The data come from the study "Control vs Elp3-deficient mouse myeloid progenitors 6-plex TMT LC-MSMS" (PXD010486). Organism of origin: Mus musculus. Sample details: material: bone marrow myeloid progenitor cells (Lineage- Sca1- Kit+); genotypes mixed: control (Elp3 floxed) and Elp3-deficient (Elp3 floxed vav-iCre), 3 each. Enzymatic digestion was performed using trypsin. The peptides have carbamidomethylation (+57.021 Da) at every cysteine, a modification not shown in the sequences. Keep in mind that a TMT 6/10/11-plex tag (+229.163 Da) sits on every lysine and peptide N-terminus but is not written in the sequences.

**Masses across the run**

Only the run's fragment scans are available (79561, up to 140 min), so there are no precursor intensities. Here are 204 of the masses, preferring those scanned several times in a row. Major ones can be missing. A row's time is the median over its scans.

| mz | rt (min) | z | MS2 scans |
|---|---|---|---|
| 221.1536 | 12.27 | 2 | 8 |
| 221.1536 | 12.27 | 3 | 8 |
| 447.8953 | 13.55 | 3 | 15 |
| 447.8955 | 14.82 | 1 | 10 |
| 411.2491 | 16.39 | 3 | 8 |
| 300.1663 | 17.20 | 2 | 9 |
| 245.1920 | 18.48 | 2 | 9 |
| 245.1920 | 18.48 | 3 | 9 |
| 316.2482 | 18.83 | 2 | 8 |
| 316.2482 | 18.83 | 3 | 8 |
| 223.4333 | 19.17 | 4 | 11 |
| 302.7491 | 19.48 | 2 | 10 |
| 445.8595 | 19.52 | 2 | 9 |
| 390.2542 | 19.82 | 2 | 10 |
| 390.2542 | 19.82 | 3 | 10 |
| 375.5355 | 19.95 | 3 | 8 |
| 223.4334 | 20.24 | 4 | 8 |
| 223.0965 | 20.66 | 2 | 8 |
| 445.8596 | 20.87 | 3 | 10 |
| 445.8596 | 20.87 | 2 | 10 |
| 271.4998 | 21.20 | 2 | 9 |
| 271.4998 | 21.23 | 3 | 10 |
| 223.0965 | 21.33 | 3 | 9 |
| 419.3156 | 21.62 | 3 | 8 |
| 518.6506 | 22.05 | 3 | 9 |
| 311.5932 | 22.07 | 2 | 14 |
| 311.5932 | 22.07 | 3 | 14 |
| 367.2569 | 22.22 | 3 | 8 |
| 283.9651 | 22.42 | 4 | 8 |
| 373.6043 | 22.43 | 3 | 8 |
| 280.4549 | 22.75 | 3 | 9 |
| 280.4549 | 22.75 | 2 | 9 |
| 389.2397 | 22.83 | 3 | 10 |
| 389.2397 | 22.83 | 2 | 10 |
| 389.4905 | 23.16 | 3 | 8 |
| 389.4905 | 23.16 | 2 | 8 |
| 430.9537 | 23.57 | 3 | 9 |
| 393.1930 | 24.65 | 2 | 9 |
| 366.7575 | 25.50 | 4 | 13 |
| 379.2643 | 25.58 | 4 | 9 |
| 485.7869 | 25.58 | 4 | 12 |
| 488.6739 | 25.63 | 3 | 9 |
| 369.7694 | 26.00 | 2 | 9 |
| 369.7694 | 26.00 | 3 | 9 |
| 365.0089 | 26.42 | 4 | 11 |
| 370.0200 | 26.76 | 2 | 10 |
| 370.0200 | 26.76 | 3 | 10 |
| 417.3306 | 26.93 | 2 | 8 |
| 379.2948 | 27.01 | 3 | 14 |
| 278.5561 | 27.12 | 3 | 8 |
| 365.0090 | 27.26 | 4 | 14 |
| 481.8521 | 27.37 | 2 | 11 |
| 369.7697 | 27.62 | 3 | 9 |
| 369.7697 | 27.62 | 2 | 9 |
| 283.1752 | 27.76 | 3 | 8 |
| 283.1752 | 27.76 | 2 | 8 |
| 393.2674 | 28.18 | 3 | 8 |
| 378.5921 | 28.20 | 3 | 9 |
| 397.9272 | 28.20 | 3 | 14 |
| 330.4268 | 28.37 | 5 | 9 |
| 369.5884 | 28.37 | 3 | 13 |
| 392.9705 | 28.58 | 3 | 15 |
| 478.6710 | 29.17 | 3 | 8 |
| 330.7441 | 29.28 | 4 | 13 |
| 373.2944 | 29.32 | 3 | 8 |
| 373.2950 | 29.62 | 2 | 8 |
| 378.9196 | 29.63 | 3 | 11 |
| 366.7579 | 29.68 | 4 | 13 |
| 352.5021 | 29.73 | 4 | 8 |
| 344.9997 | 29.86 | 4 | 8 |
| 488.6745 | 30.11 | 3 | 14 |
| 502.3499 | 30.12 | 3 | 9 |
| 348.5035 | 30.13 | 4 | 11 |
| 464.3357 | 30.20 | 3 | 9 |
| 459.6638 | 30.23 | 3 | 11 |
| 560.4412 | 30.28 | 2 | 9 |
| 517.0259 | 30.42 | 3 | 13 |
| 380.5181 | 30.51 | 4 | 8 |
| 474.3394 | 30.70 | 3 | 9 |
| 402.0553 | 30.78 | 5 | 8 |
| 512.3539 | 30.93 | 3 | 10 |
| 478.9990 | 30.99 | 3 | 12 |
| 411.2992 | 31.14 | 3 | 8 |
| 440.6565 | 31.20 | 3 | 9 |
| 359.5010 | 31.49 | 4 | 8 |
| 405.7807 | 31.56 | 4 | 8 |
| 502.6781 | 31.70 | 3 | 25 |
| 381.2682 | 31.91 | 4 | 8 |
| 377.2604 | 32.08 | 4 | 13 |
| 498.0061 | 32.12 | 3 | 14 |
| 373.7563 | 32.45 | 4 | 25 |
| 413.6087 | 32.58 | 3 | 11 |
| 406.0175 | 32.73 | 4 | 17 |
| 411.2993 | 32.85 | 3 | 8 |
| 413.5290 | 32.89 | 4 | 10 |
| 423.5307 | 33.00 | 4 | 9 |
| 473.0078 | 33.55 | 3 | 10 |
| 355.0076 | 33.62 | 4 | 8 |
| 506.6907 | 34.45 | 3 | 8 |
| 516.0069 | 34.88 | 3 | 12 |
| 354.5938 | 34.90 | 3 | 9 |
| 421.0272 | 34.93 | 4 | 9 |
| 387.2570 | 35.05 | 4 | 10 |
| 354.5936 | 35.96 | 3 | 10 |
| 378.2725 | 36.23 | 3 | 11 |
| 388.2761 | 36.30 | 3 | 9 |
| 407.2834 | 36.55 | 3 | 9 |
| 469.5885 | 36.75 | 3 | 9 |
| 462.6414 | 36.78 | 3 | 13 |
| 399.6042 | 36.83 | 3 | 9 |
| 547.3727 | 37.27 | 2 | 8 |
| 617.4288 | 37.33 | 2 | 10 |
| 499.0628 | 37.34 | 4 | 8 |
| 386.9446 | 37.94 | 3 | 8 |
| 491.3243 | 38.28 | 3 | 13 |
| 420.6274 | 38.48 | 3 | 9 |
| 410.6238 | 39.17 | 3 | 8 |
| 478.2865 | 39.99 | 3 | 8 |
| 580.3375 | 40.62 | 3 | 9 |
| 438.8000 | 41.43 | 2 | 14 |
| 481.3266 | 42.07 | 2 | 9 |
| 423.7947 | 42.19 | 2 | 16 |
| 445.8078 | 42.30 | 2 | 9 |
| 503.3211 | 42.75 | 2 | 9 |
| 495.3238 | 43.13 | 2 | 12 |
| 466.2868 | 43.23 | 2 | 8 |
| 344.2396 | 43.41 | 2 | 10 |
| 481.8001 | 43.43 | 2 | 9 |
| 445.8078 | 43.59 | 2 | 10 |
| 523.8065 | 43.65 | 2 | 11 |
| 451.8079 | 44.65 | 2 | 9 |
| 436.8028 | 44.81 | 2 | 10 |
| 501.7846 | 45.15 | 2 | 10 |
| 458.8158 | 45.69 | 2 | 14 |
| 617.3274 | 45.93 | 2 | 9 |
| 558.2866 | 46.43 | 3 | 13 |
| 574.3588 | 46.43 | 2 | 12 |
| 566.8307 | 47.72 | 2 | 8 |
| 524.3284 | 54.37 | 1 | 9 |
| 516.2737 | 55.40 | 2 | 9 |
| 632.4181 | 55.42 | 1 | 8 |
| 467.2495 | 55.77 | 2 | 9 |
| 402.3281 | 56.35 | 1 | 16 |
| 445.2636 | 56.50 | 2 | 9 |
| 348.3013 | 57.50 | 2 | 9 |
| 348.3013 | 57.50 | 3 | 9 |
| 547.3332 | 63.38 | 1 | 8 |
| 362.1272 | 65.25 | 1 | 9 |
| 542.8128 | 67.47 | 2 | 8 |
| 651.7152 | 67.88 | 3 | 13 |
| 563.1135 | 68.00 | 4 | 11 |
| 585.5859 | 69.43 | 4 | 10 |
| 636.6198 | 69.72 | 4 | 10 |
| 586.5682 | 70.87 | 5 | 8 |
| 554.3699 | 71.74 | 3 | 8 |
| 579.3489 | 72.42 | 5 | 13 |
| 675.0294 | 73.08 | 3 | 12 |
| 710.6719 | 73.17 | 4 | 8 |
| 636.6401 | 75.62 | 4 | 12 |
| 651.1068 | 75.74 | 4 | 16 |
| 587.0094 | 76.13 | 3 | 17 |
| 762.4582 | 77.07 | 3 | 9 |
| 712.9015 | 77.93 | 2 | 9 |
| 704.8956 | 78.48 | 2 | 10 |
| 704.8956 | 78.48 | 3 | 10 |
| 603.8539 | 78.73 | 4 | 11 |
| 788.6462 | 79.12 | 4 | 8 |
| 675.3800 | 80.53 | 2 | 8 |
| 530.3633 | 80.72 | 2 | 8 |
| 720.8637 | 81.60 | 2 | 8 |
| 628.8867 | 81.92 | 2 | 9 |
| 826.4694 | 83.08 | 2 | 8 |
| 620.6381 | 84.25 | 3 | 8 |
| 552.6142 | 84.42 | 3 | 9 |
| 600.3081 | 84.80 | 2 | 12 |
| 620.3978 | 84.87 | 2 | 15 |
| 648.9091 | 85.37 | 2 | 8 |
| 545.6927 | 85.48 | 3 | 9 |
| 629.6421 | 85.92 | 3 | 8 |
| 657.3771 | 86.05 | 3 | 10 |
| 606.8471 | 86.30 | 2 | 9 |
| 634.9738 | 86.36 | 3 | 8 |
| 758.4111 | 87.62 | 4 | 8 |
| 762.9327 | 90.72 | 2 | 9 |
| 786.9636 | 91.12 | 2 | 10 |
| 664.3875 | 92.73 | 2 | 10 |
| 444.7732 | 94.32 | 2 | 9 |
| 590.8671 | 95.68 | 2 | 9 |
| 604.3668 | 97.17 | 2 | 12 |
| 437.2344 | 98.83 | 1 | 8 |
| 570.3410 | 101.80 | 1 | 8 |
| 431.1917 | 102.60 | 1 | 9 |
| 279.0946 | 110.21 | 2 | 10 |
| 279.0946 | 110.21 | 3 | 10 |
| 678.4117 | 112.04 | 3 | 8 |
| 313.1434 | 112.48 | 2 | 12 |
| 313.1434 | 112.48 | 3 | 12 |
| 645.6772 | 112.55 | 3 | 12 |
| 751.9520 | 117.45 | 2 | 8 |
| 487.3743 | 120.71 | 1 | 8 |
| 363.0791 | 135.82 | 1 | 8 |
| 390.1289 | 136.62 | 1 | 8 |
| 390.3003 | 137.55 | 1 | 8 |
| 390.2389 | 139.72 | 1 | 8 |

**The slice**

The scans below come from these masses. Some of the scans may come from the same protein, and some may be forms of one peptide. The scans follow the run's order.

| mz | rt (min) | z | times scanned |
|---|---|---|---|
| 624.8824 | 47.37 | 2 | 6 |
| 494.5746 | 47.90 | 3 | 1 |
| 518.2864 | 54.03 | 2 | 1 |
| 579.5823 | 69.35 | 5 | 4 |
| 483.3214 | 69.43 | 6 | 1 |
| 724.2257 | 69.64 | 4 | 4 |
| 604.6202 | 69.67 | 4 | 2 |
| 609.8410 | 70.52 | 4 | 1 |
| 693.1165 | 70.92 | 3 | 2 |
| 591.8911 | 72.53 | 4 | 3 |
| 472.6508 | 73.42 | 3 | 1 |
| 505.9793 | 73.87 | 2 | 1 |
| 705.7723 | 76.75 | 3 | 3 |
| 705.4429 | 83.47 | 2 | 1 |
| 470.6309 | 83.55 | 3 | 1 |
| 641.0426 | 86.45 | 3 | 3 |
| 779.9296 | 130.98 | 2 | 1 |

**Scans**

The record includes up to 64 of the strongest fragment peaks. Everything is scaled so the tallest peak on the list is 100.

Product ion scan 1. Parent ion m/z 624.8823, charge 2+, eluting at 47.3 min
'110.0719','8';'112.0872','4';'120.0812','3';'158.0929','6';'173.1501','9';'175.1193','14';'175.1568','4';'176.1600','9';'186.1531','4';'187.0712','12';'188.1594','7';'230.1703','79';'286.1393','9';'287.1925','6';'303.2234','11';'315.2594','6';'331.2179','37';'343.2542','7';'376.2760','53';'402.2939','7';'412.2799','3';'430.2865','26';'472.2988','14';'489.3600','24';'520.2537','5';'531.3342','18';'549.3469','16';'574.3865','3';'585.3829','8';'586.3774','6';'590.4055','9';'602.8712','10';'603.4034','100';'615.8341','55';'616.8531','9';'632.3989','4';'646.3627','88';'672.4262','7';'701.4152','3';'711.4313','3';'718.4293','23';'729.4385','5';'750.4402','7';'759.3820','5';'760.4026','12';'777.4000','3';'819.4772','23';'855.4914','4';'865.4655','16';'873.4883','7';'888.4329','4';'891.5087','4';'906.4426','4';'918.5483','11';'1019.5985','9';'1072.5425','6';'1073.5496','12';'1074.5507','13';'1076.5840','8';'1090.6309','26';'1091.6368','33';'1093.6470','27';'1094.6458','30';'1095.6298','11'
Top candidate: TVTN(+0.98)NLK
Est. probability: 99%
Source protein: Tropomyosin alpha-1 chain (Tpm1, P58771)
Explained peaks: 376.2760 -> y1; 489.3600 -> y2; 603.4034 -> y3; 718.4293 -> y4; 819.4772 -> y5; 918.5483 -> y6; 331.2179 -> b1; 430.2865 -> b2; 531.3342 -> b3; 646.3627 -> b4; 760.4026 -> b5; 873.4883 -> b6; 586.3774 -> y3-NH3; 412.2799 -> b2-H2O; 303.2234 -> a1; 402.2939 -> a2; 230.1703 -> intact tag

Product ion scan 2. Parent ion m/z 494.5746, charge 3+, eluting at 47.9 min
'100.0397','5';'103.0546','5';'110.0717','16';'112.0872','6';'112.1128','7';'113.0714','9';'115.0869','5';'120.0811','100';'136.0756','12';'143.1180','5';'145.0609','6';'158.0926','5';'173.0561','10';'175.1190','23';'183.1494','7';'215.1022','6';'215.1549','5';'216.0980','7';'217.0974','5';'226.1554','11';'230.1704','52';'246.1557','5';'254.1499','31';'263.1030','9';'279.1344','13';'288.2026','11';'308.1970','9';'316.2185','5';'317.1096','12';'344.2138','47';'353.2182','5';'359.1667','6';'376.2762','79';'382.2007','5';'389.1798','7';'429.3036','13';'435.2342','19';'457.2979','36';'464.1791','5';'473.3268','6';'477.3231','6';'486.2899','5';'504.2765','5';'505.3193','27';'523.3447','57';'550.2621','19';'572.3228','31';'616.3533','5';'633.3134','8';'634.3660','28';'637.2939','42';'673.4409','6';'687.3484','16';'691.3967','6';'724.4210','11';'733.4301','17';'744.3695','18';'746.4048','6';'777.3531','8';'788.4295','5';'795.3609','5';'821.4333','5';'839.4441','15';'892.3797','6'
Top candidate: NIDDGTSDRPY
Est. probability: 99%
Source protein: Large ribosomal subunit protein eL27 (Rpl27, P61358)
Explained peaks: 279.1344 -> y2; 435.2342 -> y3; 550.2621 -> y4; 637.2939 -> y5; 795.3609 -> y7; 344.2138 -> b1; 457.2979 -> b2; 572.3228 -> b3; 687.3484 -> b4; 744.3695 -> b5; 777.3531 -> y7-H2O; 389.1798 -> y7-H2O++; 892.3797 -> y8-H2O; 316.2185 -> a1; 429.3036 -> a2; 359.1667 -> int. SDR; 112.0872 -> imm(R-NH3); 136.0756 -> imm(Y); 230.1704 -> intact tag

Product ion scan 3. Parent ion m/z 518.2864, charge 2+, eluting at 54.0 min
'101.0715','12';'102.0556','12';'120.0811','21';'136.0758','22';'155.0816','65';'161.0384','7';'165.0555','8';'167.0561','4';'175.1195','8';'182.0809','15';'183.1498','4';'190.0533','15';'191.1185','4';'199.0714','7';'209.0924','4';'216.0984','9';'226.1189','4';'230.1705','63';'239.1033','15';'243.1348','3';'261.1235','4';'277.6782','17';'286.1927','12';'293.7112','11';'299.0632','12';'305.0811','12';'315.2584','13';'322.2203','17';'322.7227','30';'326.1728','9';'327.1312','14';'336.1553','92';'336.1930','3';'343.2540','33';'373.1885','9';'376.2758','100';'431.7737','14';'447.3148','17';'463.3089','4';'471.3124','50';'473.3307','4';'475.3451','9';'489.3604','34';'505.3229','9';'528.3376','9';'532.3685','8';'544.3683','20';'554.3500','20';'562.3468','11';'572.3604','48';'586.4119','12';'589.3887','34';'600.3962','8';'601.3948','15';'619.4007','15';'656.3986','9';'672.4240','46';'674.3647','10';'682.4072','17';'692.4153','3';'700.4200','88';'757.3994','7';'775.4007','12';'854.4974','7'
Top candidate: IQTQPGY
Est. probability: 99%
Source protein: Solute carrier family 25 member 3 (Slc25a3, Q8VEM8)
Explained peaks: 182.0809 -> y1; 239.1033 -> y2; 336.1553 -> y3; 343.2540 -> b1; 471.3124 -> b2; 572.3604 -> b3; 700.4200 -> b4; 854.4974 -> b6; 554.3500 -> b3-H2O; 682.4072 -> b4-H2O; 315.2584 -> a1; 544.3683 -> a3; 672.4240 -> a4; 101.0715 -> imm(Q); 136.0758 -> imm(Y); 230.1705 -> intact tag

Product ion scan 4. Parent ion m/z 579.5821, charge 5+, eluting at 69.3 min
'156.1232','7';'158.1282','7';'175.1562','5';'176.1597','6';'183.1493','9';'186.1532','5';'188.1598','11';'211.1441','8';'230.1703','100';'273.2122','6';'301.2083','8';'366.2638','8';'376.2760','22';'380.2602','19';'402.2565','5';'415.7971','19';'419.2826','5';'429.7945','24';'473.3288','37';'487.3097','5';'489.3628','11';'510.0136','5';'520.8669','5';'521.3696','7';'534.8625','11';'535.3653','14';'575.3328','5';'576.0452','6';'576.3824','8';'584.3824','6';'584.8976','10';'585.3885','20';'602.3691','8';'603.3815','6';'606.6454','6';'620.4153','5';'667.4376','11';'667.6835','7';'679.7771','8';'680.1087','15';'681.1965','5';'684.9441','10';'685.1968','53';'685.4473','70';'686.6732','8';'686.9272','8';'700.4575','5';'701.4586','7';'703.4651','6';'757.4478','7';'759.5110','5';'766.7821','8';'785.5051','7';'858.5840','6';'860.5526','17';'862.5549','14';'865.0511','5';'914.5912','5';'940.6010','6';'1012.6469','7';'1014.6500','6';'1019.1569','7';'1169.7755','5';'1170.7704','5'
Top candidate: ATKVPLVAEKPLKEPK
Est. probability: 99%
Source protein: Glycine--tRNA ligase (Gars1, Q9CZD3)
Explained peaks: 376.2760 -> y1; 473.3288 -> y2; 602.3691 -> y3; 1169.7755 -> y6; 585.3885 -> y6++; 576.3824 -> y9+++; 301.2083 -> b1; 402.2565 -> b2; 759.5110 -> b3; 380.2602 -> b3++; 858.5840 -> b4; 429.7945 -> b4++; 534.8625 -> b6++; 273.2122 -> a1; 230.1703 -> intact tag; 535.3653 -> b6++ isotope; 1170.7704 -> y6 isotope

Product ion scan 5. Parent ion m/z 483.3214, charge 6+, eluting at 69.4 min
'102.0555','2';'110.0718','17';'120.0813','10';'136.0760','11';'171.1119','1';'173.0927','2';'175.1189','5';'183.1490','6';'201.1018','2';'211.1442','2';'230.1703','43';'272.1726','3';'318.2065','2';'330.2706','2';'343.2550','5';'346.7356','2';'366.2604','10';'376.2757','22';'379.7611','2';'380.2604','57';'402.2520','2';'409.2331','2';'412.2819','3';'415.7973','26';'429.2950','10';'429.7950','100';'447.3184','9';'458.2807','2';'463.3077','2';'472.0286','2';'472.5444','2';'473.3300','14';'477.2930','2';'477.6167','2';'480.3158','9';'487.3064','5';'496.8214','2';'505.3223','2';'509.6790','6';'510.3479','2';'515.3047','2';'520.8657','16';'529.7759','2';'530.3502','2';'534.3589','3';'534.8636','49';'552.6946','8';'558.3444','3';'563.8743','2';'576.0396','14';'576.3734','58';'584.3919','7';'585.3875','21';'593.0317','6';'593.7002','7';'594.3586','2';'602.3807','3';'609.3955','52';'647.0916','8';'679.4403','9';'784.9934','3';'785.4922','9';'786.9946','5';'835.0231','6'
Top candidate: ATKVPLVAEKPLKEPK as its M+1 isotope
Est. probability: 99%
Source protein: Glycine--tRNA ligase (Gars1, Q9CZD3)
Explained peaks: 376.2757 -> y1; 473.3300 -> y2; 480.3158 -> y4++; 585.3875 -> y6++; 509.6790 -> y7+++; 552.6946 -> y8+++; 576.3734 -> y9+++; 609.3955 -> y10+++; 647.0916 -> y11+++; 679.4403 -> y12+++; 402.2520 -> b2; 380.2604 -> b3++; 429.7950 -> b4++; 534.8636 -> b6++; 584.3919 -> b7++; 171.1119 -> int. VA; 183.1490 -> int. PL-CO; 211.1442 -> int. PL; 487.3064 -> int. EK; 558.3444 -> int. AEK; 102.0555 -> imm(E); 230.1703 -> intact tag

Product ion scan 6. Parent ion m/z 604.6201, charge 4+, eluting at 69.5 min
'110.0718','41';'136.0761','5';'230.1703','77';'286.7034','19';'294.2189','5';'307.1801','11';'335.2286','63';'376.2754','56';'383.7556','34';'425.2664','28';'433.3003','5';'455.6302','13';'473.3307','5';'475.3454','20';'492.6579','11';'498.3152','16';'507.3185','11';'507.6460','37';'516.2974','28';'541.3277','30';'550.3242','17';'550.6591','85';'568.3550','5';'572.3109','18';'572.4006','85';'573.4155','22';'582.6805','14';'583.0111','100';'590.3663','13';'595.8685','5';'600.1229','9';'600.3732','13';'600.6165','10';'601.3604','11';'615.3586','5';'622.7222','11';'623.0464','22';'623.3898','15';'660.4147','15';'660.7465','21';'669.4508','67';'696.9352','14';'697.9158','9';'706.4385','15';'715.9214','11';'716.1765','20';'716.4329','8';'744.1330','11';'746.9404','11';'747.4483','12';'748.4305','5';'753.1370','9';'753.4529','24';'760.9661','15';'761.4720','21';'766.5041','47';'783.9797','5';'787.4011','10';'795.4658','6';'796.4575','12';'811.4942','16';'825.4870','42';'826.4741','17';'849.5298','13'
Top candidate: KFDKWQEPPPVK
Est. probability: 99%
Source protein: U4/U6 small nuclear ribonucleoprotein Prp31 (Prpf31, Q8CCF0)
Explained peaks: 376.2754 -> y1; 475.3454 -> y2; 572.4006 -> y3; 286.7034 -> y3++; 669.4508 -> y4; 335.2286 -> y4++; 766.5041 -> y5; 383.7556 -> y5++; 783.9797 -> y9++; 294.2189 -> b1++; 849.5298 -> b3; 425.2664 -> b3++; 696.9352 -> b5++; 760.9661 -> b6++; 507.6460 -> b6+++; 825.4870 -> b7++; 550.6591 -> b7+++; 583.0111 -> b8+++; 615.3586 -> b9+++; 600.1229 -> p-H2O++++; 230.1703 -> intact tag; 600.3732 -> p-H2O++++ isotope; 761.4720 -> b6++ isotope

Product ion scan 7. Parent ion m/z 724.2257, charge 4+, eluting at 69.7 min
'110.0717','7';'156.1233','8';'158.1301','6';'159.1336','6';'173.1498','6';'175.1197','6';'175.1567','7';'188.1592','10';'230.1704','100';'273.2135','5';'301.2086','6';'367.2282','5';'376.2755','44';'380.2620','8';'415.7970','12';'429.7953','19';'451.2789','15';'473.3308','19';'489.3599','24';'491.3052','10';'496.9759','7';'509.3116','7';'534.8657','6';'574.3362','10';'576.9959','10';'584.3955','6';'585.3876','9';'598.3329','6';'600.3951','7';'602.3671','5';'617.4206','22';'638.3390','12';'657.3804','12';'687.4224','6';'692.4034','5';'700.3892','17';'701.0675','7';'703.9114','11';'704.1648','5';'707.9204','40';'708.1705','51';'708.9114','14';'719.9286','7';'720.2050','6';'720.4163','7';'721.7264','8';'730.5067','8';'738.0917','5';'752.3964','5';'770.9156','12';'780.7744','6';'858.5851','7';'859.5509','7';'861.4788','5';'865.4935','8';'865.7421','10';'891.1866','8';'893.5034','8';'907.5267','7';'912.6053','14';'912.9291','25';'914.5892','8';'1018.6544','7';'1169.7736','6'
The same neutral mass as scan 4, at another charge and at about the same time. The peaks in common include that scan's b4, b4++, b6++, y1, y2, y3, y6 and y6++.
Top candidate: ATKVPLVAEKPLKEPK
Est. probability: 99%
Source protein: Glycine--tRNA ligase (Gars1, Q9CZD3)
Explained peaks: 376.2755 -> y1; 473.3308 -> y2; 602.3671 -> y3; 1169.7736 -> y6; 585.3876 -> y6++; 1018.6544 -> y12++; 301.2086 -> b1; 380.2620 -> b3++; 858.5851 -> b4; 429.7953 -> b4++; 534.8657 -> b6++; 584.3955 -> b7++; 273.2135 -> a1; 230.1704 -> intact tag

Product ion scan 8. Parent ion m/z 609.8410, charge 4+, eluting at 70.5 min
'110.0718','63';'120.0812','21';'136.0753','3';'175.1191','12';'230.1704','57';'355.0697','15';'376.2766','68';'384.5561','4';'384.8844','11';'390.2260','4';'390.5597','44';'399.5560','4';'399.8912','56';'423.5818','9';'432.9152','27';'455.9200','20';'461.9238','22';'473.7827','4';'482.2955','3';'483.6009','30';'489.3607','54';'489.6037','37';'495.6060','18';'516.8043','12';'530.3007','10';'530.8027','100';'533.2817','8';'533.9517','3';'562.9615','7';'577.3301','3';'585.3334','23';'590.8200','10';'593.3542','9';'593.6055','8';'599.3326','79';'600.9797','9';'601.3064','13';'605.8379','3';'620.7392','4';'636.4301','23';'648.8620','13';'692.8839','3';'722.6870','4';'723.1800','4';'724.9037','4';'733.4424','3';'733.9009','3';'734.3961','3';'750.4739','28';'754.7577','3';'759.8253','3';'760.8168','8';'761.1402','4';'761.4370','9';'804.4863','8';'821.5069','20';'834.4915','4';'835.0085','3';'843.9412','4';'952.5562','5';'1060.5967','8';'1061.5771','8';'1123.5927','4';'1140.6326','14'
Top candidate: KGACANHVSTMANFLK
Est. probability: 99%
Source protein: Drebrin-like protein (Dbnl, Q62418)
Explained peaks: 376.2766 -> y1; 489.3607 -> y2; 636.4301 -> y3; 750.4739 -> y4; 821.5069 -> y5; 952.5562 -> y6; 1140.6326 -> y8; 473.7827 -> b5++; 1060.5967 -> b6; 530.8027 -> b6++; 599.3326 -> b7++; 399.8912 -> b7+++; 648.8620 -> b8++; 432.9152 -> b8+++; 461.9238 -> b9+++; 495.6060 -> b10+++; 843.9412 -> b12++; 562.9615 -> b12+++; 600.9797 -> b13+++; 733.4424 -> y4-NH3; 804.4863 -> y5-NH3; 1123.5927 -> y8-NH3; 590.8200 -> b7-NH3++; 733.9009 -> b10-H2O++; 734.3961 -> b10-NH3++; 110.0718 -> imm(H); 120.0812 -> imm(F); 230.1704 -> intact tag

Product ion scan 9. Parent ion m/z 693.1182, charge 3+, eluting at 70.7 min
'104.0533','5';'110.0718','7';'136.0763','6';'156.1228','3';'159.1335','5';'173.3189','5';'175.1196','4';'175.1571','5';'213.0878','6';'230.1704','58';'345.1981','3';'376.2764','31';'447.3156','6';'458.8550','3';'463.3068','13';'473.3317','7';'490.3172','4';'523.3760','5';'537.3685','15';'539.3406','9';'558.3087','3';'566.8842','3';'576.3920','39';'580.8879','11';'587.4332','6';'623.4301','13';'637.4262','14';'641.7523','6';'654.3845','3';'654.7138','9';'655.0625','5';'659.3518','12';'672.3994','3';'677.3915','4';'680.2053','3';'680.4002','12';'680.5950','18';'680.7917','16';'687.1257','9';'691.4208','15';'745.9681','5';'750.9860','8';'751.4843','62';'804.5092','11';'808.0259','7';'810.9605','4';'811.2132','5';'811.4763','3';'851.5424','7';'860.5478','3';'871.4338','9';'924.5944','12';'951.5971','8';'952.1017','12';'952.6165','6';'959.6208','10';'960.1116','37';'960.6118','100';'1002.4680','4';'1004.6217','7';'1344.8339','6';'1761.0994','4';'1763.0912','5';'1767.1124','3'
Top candidate: KKESILDLSK
Est. probability: 99%
Source protein: U6 snRNA-associated Sm-like protein LSm7 (Lsm7, Q9CQQ8)
Explained peaks: 376.2764 -> y1; 463.3068 -> y2; 576.3920 -> y3; 691.4208 -> y4; 804.5092 -> y5; 1004.6217 -> y7; 745.9681 -> y9++; 587.4332 -> b1; 537.3685 -> b3++; 580.8879 -> b4++; 637.4262 -> b5++; 751.4843 -> b7++; 808.0259 -> b8++; 851.5424 -> b9++; 687.1257 -> p-H2O+++; 230.1704 -> intact tag

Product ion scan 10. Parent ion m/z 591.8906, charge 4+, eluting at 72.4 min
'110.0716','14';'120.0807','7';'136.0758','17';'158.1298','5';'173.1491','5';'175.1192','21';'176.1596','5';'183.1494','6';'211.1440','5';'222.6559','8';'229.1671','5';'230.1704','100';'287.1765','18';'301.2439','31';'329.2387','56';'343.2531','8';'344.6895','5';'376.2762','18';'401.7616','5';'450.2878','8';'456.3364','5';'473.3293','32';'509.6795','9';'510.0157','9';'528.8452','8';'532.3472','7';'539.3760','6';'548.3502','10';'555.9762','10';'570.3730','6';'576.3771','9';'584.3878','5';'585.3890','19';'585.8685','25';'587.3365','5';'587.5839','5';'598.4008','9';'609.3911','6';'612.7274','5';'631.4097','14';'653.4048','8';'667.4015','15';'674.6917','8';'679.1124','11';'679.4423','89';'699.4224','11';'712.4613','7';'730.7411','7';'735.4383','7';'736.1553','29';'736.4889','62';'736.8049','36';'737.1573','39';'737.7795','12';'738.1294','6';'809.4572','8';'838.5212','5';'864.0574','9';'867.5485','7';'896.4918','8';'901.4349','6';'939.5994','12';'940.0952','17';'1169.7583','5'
Against scan 7, this peptide measures about 529.34 Da lighter. The peaks in common include that scan's y1, y2, y6 and y6++. Shifted by that mass: that scan's b4 to 329.2387 (b1 here).
Top candidate: VPLVAEKPLKEPK
Est. probability: 99%
Source protein: Glycine--tRNA ligase (Gars1, Q9CZD3)
Explained peaks: 376.2762 -> y1; 473.3293 -> y2; 1169.7583 -> y6; 585.3890 -> y6++; 509.6795 -> y7+++; 864.0574 -> y9++; 576.3771 -> y9+++; 609.3911 -> y10+++; 679.4423 -> y12+++; 329.2387 -> b1; 539.3760 -> b3; 838.5212 -> b6; 598.4008 -> b7++; 631.4097 -> b11+++; 301.2439 -> a1; 867.5485 -> int. PLVAEK; 230.1704 -> intact tag; 510.0157 -> y7+++ isotope

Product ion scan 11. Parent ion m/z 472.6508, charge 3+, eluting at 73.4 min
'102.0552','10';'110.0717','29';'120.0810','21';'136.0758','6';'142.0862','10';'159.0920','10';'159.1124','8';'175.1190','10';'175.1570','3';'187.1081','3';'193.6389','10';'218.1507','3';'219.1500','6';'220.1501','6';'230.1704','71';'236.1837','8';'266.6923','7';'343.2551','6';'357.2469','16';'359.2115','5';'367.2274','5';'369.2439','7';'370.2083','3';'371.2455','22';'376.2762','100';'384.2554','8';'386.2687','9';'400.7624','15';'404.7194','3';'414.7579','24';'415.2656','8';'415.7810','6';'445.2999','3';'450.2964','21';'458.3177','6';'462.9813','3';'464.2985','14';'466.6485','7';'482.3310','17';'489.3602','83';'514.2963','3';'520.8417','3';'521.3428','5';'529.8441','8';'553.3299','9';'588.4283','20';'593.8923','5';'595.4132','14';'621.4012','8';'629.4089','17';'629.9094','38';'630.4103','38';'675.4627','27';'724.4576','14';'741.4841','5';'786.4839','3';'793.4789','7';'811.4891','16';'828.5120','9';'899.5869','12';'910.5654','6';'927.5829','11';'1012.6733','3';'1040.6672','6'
Top candidate: RILESVIK
Est. probability: 98%
Source protein: Kinetochore-associated protein NSL1 homolog (Nsl1, Q8K305)
Explained peaks: 376.2762 -> y1; 489.3602 -> y2; 588.4283 -> y3; 675.4627 -> y4; 386.2687 -> b1; 193.6389 -> b1++; 741.4841 -> b4; 371.2455 -> b4++; 828.5120 -> b5; 414.7579 -> b5++; 927.5829 -> b6; 464.2985 -> b6++; 1040.6672 -> b7; 520.8417 -> b7++; 786.4839 -> y5-H2O; 899.5869 -> y6-H2O; 450.2964 -> y6-H2O++; 1012.6733 -> y7-H2O; 482.3310 -> b2-NH3; 595.4132 -> b3-NH3; 724.4576 -> b4-NH3; 811.4891 -> b5-NH3; 910.5654 -> b6-NH3; 466.6485 -> p-H2O+++; 159.1124 -> int. SV-CO; 187.1081 -> int. SV; 102.0552 -> imm(E); 230.1704 -> intact tag

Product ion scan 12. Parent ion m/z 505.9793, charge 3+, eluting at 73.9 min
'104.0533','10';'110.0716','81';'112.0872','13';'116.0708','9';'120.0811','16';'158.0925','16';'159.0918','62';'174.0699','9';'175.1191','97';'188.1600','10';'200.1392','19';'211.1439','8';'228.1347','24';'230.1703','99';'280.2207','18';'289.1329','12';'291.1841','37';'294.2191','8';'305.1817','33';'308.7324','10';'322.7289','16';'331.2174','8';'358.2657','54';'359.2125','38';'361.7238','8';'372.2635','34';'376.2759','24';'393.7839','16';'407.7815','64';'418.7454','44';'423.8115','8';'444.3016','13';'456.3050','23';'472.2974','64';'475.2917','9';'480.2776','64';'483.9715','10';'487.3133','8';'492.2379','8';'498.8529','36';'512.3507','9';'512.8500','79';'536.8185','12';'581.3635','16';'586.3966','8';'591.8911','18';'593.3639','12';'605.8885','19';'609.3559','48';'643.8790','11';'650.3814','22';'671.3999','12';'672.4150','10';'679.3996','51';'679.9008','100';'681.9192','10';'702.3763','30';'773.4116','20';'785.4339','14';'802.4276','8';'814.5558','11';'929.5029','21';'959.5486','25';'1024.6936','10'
Top candidate: KGVAPLWMR
Est. probability: 99%
Source protein: Solute carrier family 25 member 3 (Slc25a3, Q8VEM8)
Explained peaks: 175.1191 -> y1; 492.2379 -> y3; 702.3763 -> y5; 773.4116 -> y6; 929.5029 -> y8; 294.2191 -> b1++; 322.7289 -> b2++; 372.2635 -> b3++; 814.5558 -> b4; 407.7815 -> b4++; 456.3050 -> b5++; 1024.6936 -> b6; 512.8500 -> b6++; 605.8885 -> b7++; 158.0925 -> y1-NH3; 289.1329 -> y2-NH3; 228.1347 -> int. GVA; 104.0533 -> imm(M); 112.0872 -> imm(R-NH3); 159.0918 -> imm(W); 230.1703 -> intact tag

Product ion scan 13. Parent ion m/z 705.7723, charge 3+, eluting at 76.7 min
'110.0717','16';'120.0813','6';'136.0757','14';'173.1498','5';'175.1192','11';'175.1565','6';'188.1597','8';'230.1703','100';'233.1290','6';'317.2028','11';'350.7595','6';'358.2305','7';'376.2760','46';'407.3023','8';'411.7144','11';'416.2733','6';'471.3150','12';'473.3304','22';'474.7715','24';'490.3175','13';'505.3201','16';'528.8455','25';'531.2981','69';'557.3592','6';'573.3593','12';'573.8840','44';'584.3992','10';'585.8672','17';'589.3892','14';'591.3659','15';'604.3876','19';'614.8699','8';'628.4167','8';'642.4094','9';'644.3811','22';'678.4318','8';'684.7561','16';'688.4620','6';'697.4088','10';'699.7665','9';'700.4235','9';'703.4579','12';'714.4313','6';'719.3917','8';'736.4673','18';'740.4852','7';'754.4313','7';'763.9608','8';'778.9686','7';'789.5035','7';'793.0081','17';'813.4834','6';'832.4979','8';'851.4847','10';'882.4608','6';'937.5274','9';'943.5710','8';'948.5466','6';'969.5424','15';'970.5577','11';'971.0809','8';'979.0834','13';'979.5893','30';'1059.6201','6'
Top candidate: SVDIPLDKTVVNK
Est. probability: 99%
Source protein: Large ribosomal subunit protein eL27 (Rpl27, P61358)
Explained peaks: 376.2760 -> y1; 490.3175 -> y2; 589.3892 -> y3; 688.4620 -> y4; 789.5035 -> y5; 573.8840 -> y6++; 736.4673 -> y9++; 793.0081 -> y10++; 317.2028 -> b1; 416.2733 -> b2; 531.2981 -> b3; 644.3811 -> b4; 969.5424 -> b7; 714.4313 -> b9++; 763.9608 -> b10++; 699.7665 -> p-H2O+++; 230.1703 -> intact tag

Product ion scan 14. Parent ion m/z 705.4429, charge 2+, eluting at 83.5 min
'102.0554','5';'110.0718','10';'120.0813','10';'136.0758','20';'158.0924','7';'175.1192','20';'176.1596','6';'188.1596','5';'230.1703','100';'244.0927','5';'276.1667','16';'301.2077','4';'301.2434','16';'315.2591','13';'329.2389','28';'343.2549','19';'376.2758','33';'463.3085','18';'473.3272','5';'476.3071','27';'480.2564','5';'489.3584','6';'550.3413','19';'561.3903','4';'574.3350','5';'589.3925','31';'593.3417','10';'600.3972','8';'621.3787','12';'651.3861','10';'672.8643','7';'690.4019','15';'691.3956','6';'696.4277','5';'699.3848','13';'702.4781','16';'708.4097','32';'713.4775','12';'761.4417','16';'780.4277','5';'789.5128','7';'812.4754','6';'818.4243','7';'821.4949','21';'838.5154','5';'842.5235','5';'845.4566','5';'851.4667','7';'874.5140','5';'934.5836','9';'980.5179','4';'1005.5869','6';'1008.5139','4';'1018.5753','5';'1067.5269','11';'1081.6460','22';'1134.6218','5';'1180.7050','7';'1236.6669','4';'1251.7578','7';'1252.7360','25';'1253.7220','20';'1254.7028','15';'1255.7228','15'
Top candidate: VFLISASSK
Est. probability: 99%
Source protein: Ran-binding protein 3 (Ranbp3, Q9CT10)
Explained peaks: 376.2758 -> y1; 463.3085 -> y2; 550.3413 -> y3; 621.3787 -> y4; 708.4097 -> y5; 821.4949 -> y6; 934.5836 -> y7; 1081.6460 -> y8; 329.2389 -> b1; 476.3071 -> b2; 589.3925 -> b3; 702.4781 -> b4; 789.5128 -> b5; 690.4019 -> y5-H2O; 301.2434 -> a1; 120.0813 -> imm(F); 230.1703 -> intact tag
Probable second peptide in the scan: ISGLIYEETR (2+), giving 175.1192 -> y1; 276.1667 -> y2; 600.3972 -> b4; 713.4775 -> b5; 1005.5869 -> b7; 1134.6218 -> b8

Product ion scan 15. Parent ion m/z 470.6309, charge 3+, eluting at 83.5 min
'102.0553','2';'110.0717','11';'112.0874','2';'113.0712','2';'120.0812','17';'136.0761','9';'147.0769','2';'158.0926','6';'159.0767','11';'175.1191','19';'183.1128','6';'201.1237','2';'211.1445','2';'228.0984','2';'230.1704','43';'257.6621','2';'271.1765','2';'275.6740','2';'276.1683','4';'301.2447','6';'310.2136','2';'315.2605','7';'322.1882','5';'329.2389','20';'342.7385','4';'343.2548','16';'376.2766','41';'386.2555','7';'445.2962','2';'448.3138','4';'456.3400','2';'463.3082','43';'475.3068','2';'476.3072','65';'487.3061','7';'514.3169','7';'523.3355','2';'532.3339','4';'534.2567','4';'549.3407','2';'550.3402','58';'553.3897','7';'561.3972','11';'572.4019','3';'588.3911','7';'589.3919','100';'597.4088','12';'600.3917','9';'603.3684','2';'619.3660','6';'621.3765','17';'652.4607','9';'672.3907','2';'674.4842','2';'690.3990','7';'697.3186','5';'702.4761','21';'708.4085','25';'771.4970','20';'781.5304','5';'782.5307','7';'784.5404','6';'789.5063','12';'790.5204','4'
The same neutral mass as scan 14, at another charge and at about the same time. Shared peaks include scan 14's b3, b4, b5, y1, y2, y3, y4 and y5.
Top candidate: VFLISASSK
Est. probability: 99%
Source protein: Ran-binding protein 3 (Ranbp3, Q9CT10)
Explained peaks: 376.2766 -> y1; 463.3082 -> y2; 550.3402 -> y3; 275.6740 -> y3++; 621.3765 -> y4; 708.4085 -> y5; 329.2389 -> b1; 476.3072 -> b2; 589.3919 -> b3; 702.4761 -> b4; 789.5063 -> b5; 445.2962 -> y2-H2O; 532.3339 -> y3-H2O; 603.3684 -> y4-H2O; 690.3990 -> y5-H2O; 771.4970 -> b5-H2O; 301.2447 -> a1; 448.3138 -> a2; 561.3972 -> a3; 674.4842 -> a4; 159.0767 -> int. SA; 183.1128 -> int. IS-H2O; 201.1237 -> int. IS; 120.0812 -> imm(F); 230.1704 -> intact tag

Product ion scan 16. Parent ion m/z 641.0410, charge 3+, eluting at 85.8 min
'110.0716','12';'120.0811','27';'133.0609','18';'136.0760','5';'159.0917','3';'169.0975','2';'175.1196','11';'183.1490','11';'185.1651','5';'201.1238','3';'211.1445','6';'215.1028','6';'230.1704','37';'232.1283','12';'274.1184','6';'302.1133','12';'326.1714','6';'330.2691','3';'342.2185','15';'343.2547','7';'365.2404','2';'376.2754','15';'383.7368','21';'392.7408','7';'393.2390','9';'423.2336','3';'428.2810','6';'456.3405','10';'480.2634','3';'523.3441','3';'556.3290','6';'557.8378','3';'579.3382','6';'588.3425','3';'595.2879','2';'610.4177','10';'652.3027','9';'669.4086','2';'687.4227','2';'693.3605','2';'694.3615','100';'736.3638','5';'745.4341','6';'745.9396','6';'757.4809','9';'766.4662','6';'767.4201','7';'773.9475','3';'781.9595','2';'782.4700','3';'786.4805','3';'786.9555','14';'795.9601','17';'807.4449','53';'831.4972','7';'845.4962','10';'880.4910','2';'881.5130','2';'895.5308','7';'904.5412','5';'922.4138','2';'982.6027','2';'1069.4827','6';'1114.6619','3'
Top candidate: YSVDIPLDKTVVN
Est. probability: 99%
Source protein: Large ribosomal subunit protein eL27 (Rpl27, P61358)
Explained peaks: 133.0609 -> y1; 232.1283 -> y2; 904.5412 -> y6; 1114.6619 -> y8; 557.8378 -> y8++; 393.2390 -> b1; 480.2634 -> b2; 579.3382 -> b3; 694.3615 -> b4; 807.4449 -> b5; 745.4341 -> b9++; 795.9601 -> b10++; 845.4962 -> b11++; 215.1028 -> y2-NH3; 786.9555 -> b10-H2O++; 365.2404 -> a1; 183.1490 -> int. IP-CO; 201.1238 -> int. TV; 211.1445 -> int. IP; 326.1714 -> int. DIP; 687.4227 -> int. LDKT; 136.0760 -> imm(Y); 230.1704 -> intact tag; 745.9396 -> b9++ isotope

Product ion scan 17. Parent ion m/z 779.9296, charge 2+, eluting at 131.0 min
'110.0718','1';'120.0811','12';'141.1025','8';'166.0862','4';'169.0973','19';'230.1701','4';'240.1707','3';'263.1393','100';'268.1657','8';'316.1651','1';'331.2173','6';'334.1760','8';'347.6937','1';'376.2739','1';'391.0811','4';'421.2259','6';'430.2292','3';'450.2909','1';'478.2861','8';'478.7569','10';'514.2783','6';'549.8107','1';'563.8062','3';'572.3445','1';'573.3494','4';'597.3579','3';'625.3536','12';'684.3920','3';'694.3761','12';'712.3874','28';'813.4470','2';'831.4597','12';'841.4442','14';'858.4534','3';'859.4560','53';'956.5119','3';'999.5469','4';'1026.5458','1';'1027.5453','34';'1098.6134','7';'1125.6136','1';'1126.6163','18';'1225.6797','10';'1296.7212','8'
Top candidate: TFFSFPAVVAPF
Est. probability: 99%
Source protein: Glycine--tRNA ligase (Gars1, Q9CZD3)
Explained peaks: 166.0862 -> y1; 263.1393 -> y2; 334.1760 -> y3; 331.2173 -> b1; 478.2861 -> b2; 625.3536 -> b3; 712.3874 -> b4; 859.4560 -> b5; 956.5119 -> b6; 1027.5453 -> b7; 1126.6163 -> b8; 1225.6797 -> b9; 1296.7212 -> b10; 316.1651 -> y3-H2O; 694.3761 -> b4-H2O; 841.4442 -> b5-H2O; 450.2909 -> a2; 597.3579 -> a3; 684.3920 -> a4; 831.4597 -> a5; 999.5469 -> a7; 1098.6134 -> a8; 141.1025 -> int. PA-CO; 169.0973 -> int. PA; 268.1657 -> int. PAV; 120.0811 -> imm(F); 230.1701 -> intact tag

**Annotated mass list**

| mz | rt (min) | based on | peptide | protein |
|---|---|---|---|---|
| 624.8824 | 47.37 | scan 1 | TVTN(+0.98)NLK | Tpm1 |
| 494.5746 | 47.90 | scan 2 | NIDDGTSDRPY | Rpl27 |
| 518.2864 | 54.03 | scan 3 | IQTQPGY | Slc25a3 |
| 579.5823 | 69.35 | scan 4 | ATKVPLVAEKPLKEPK | Gars1 |
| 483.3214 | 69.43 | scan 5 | ATKVPLVAEKPLKEPK as its M+1 isotope | Gars1 |
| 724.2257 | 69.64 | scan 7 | ATKVPLVAEKPLKEPK | Gars1 |
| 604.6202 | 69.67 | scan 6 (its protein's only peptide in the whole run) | KFDKWQEPPPVK | Prpf31 (rests on one peptide) |
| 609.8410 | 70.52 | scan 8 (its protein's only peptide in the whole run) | KGACANHVSTMANFLK | Dbnl (rests on one peptide) |
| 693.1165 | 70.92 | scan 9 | KKESILDLSK | Lsm7 |
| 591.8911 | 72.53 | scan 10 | VPLVAEKPLKEPK | Gars1 |
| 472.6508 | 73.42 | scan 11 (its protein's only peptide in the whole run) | RILESVIK | Nsl1 (rests on one peptide) |
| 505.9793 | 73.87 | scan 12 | KGVAPLWMR | Slc25a3 |
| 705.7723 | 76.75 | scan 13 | SVDIPLDKTVVNK | Rpl27 |
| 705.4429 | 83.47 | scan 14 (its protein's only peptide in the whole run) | VFLISASSK | Ranbp3 (rests on one peptide) |
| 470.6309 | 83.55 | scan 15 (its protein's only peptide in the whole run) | VFLISASSK | Ranbp3 (rests on one peptide) |
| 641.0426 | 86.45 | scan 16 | YSVDIPLDKTVVN | Rpl27 |
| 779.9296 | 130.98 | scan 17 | TFFSFPAVVAPF | Gars1 |

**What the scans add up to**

- Scans 2, 13 and 16: 3 peptides of Large ribosomal subunit protein eL27 (Rpl27, P61358). These scans cover residues 28-38 and 85-98 of its 136 residues.
- Scans 3 and 12: 2 peptides of Solute carrier family 25 member 3 (Slc25a3, Q8VEM8). These scans cover residues 185-191 and 213-221 of its 357 residues.
- Scans 4, 5, 7, 10 and 17: 3 peptides of Glycine--tRNA ligase (Gars1, Q9CZD3). These scans cover residues 465-480 and 593-604 of its 729 residues.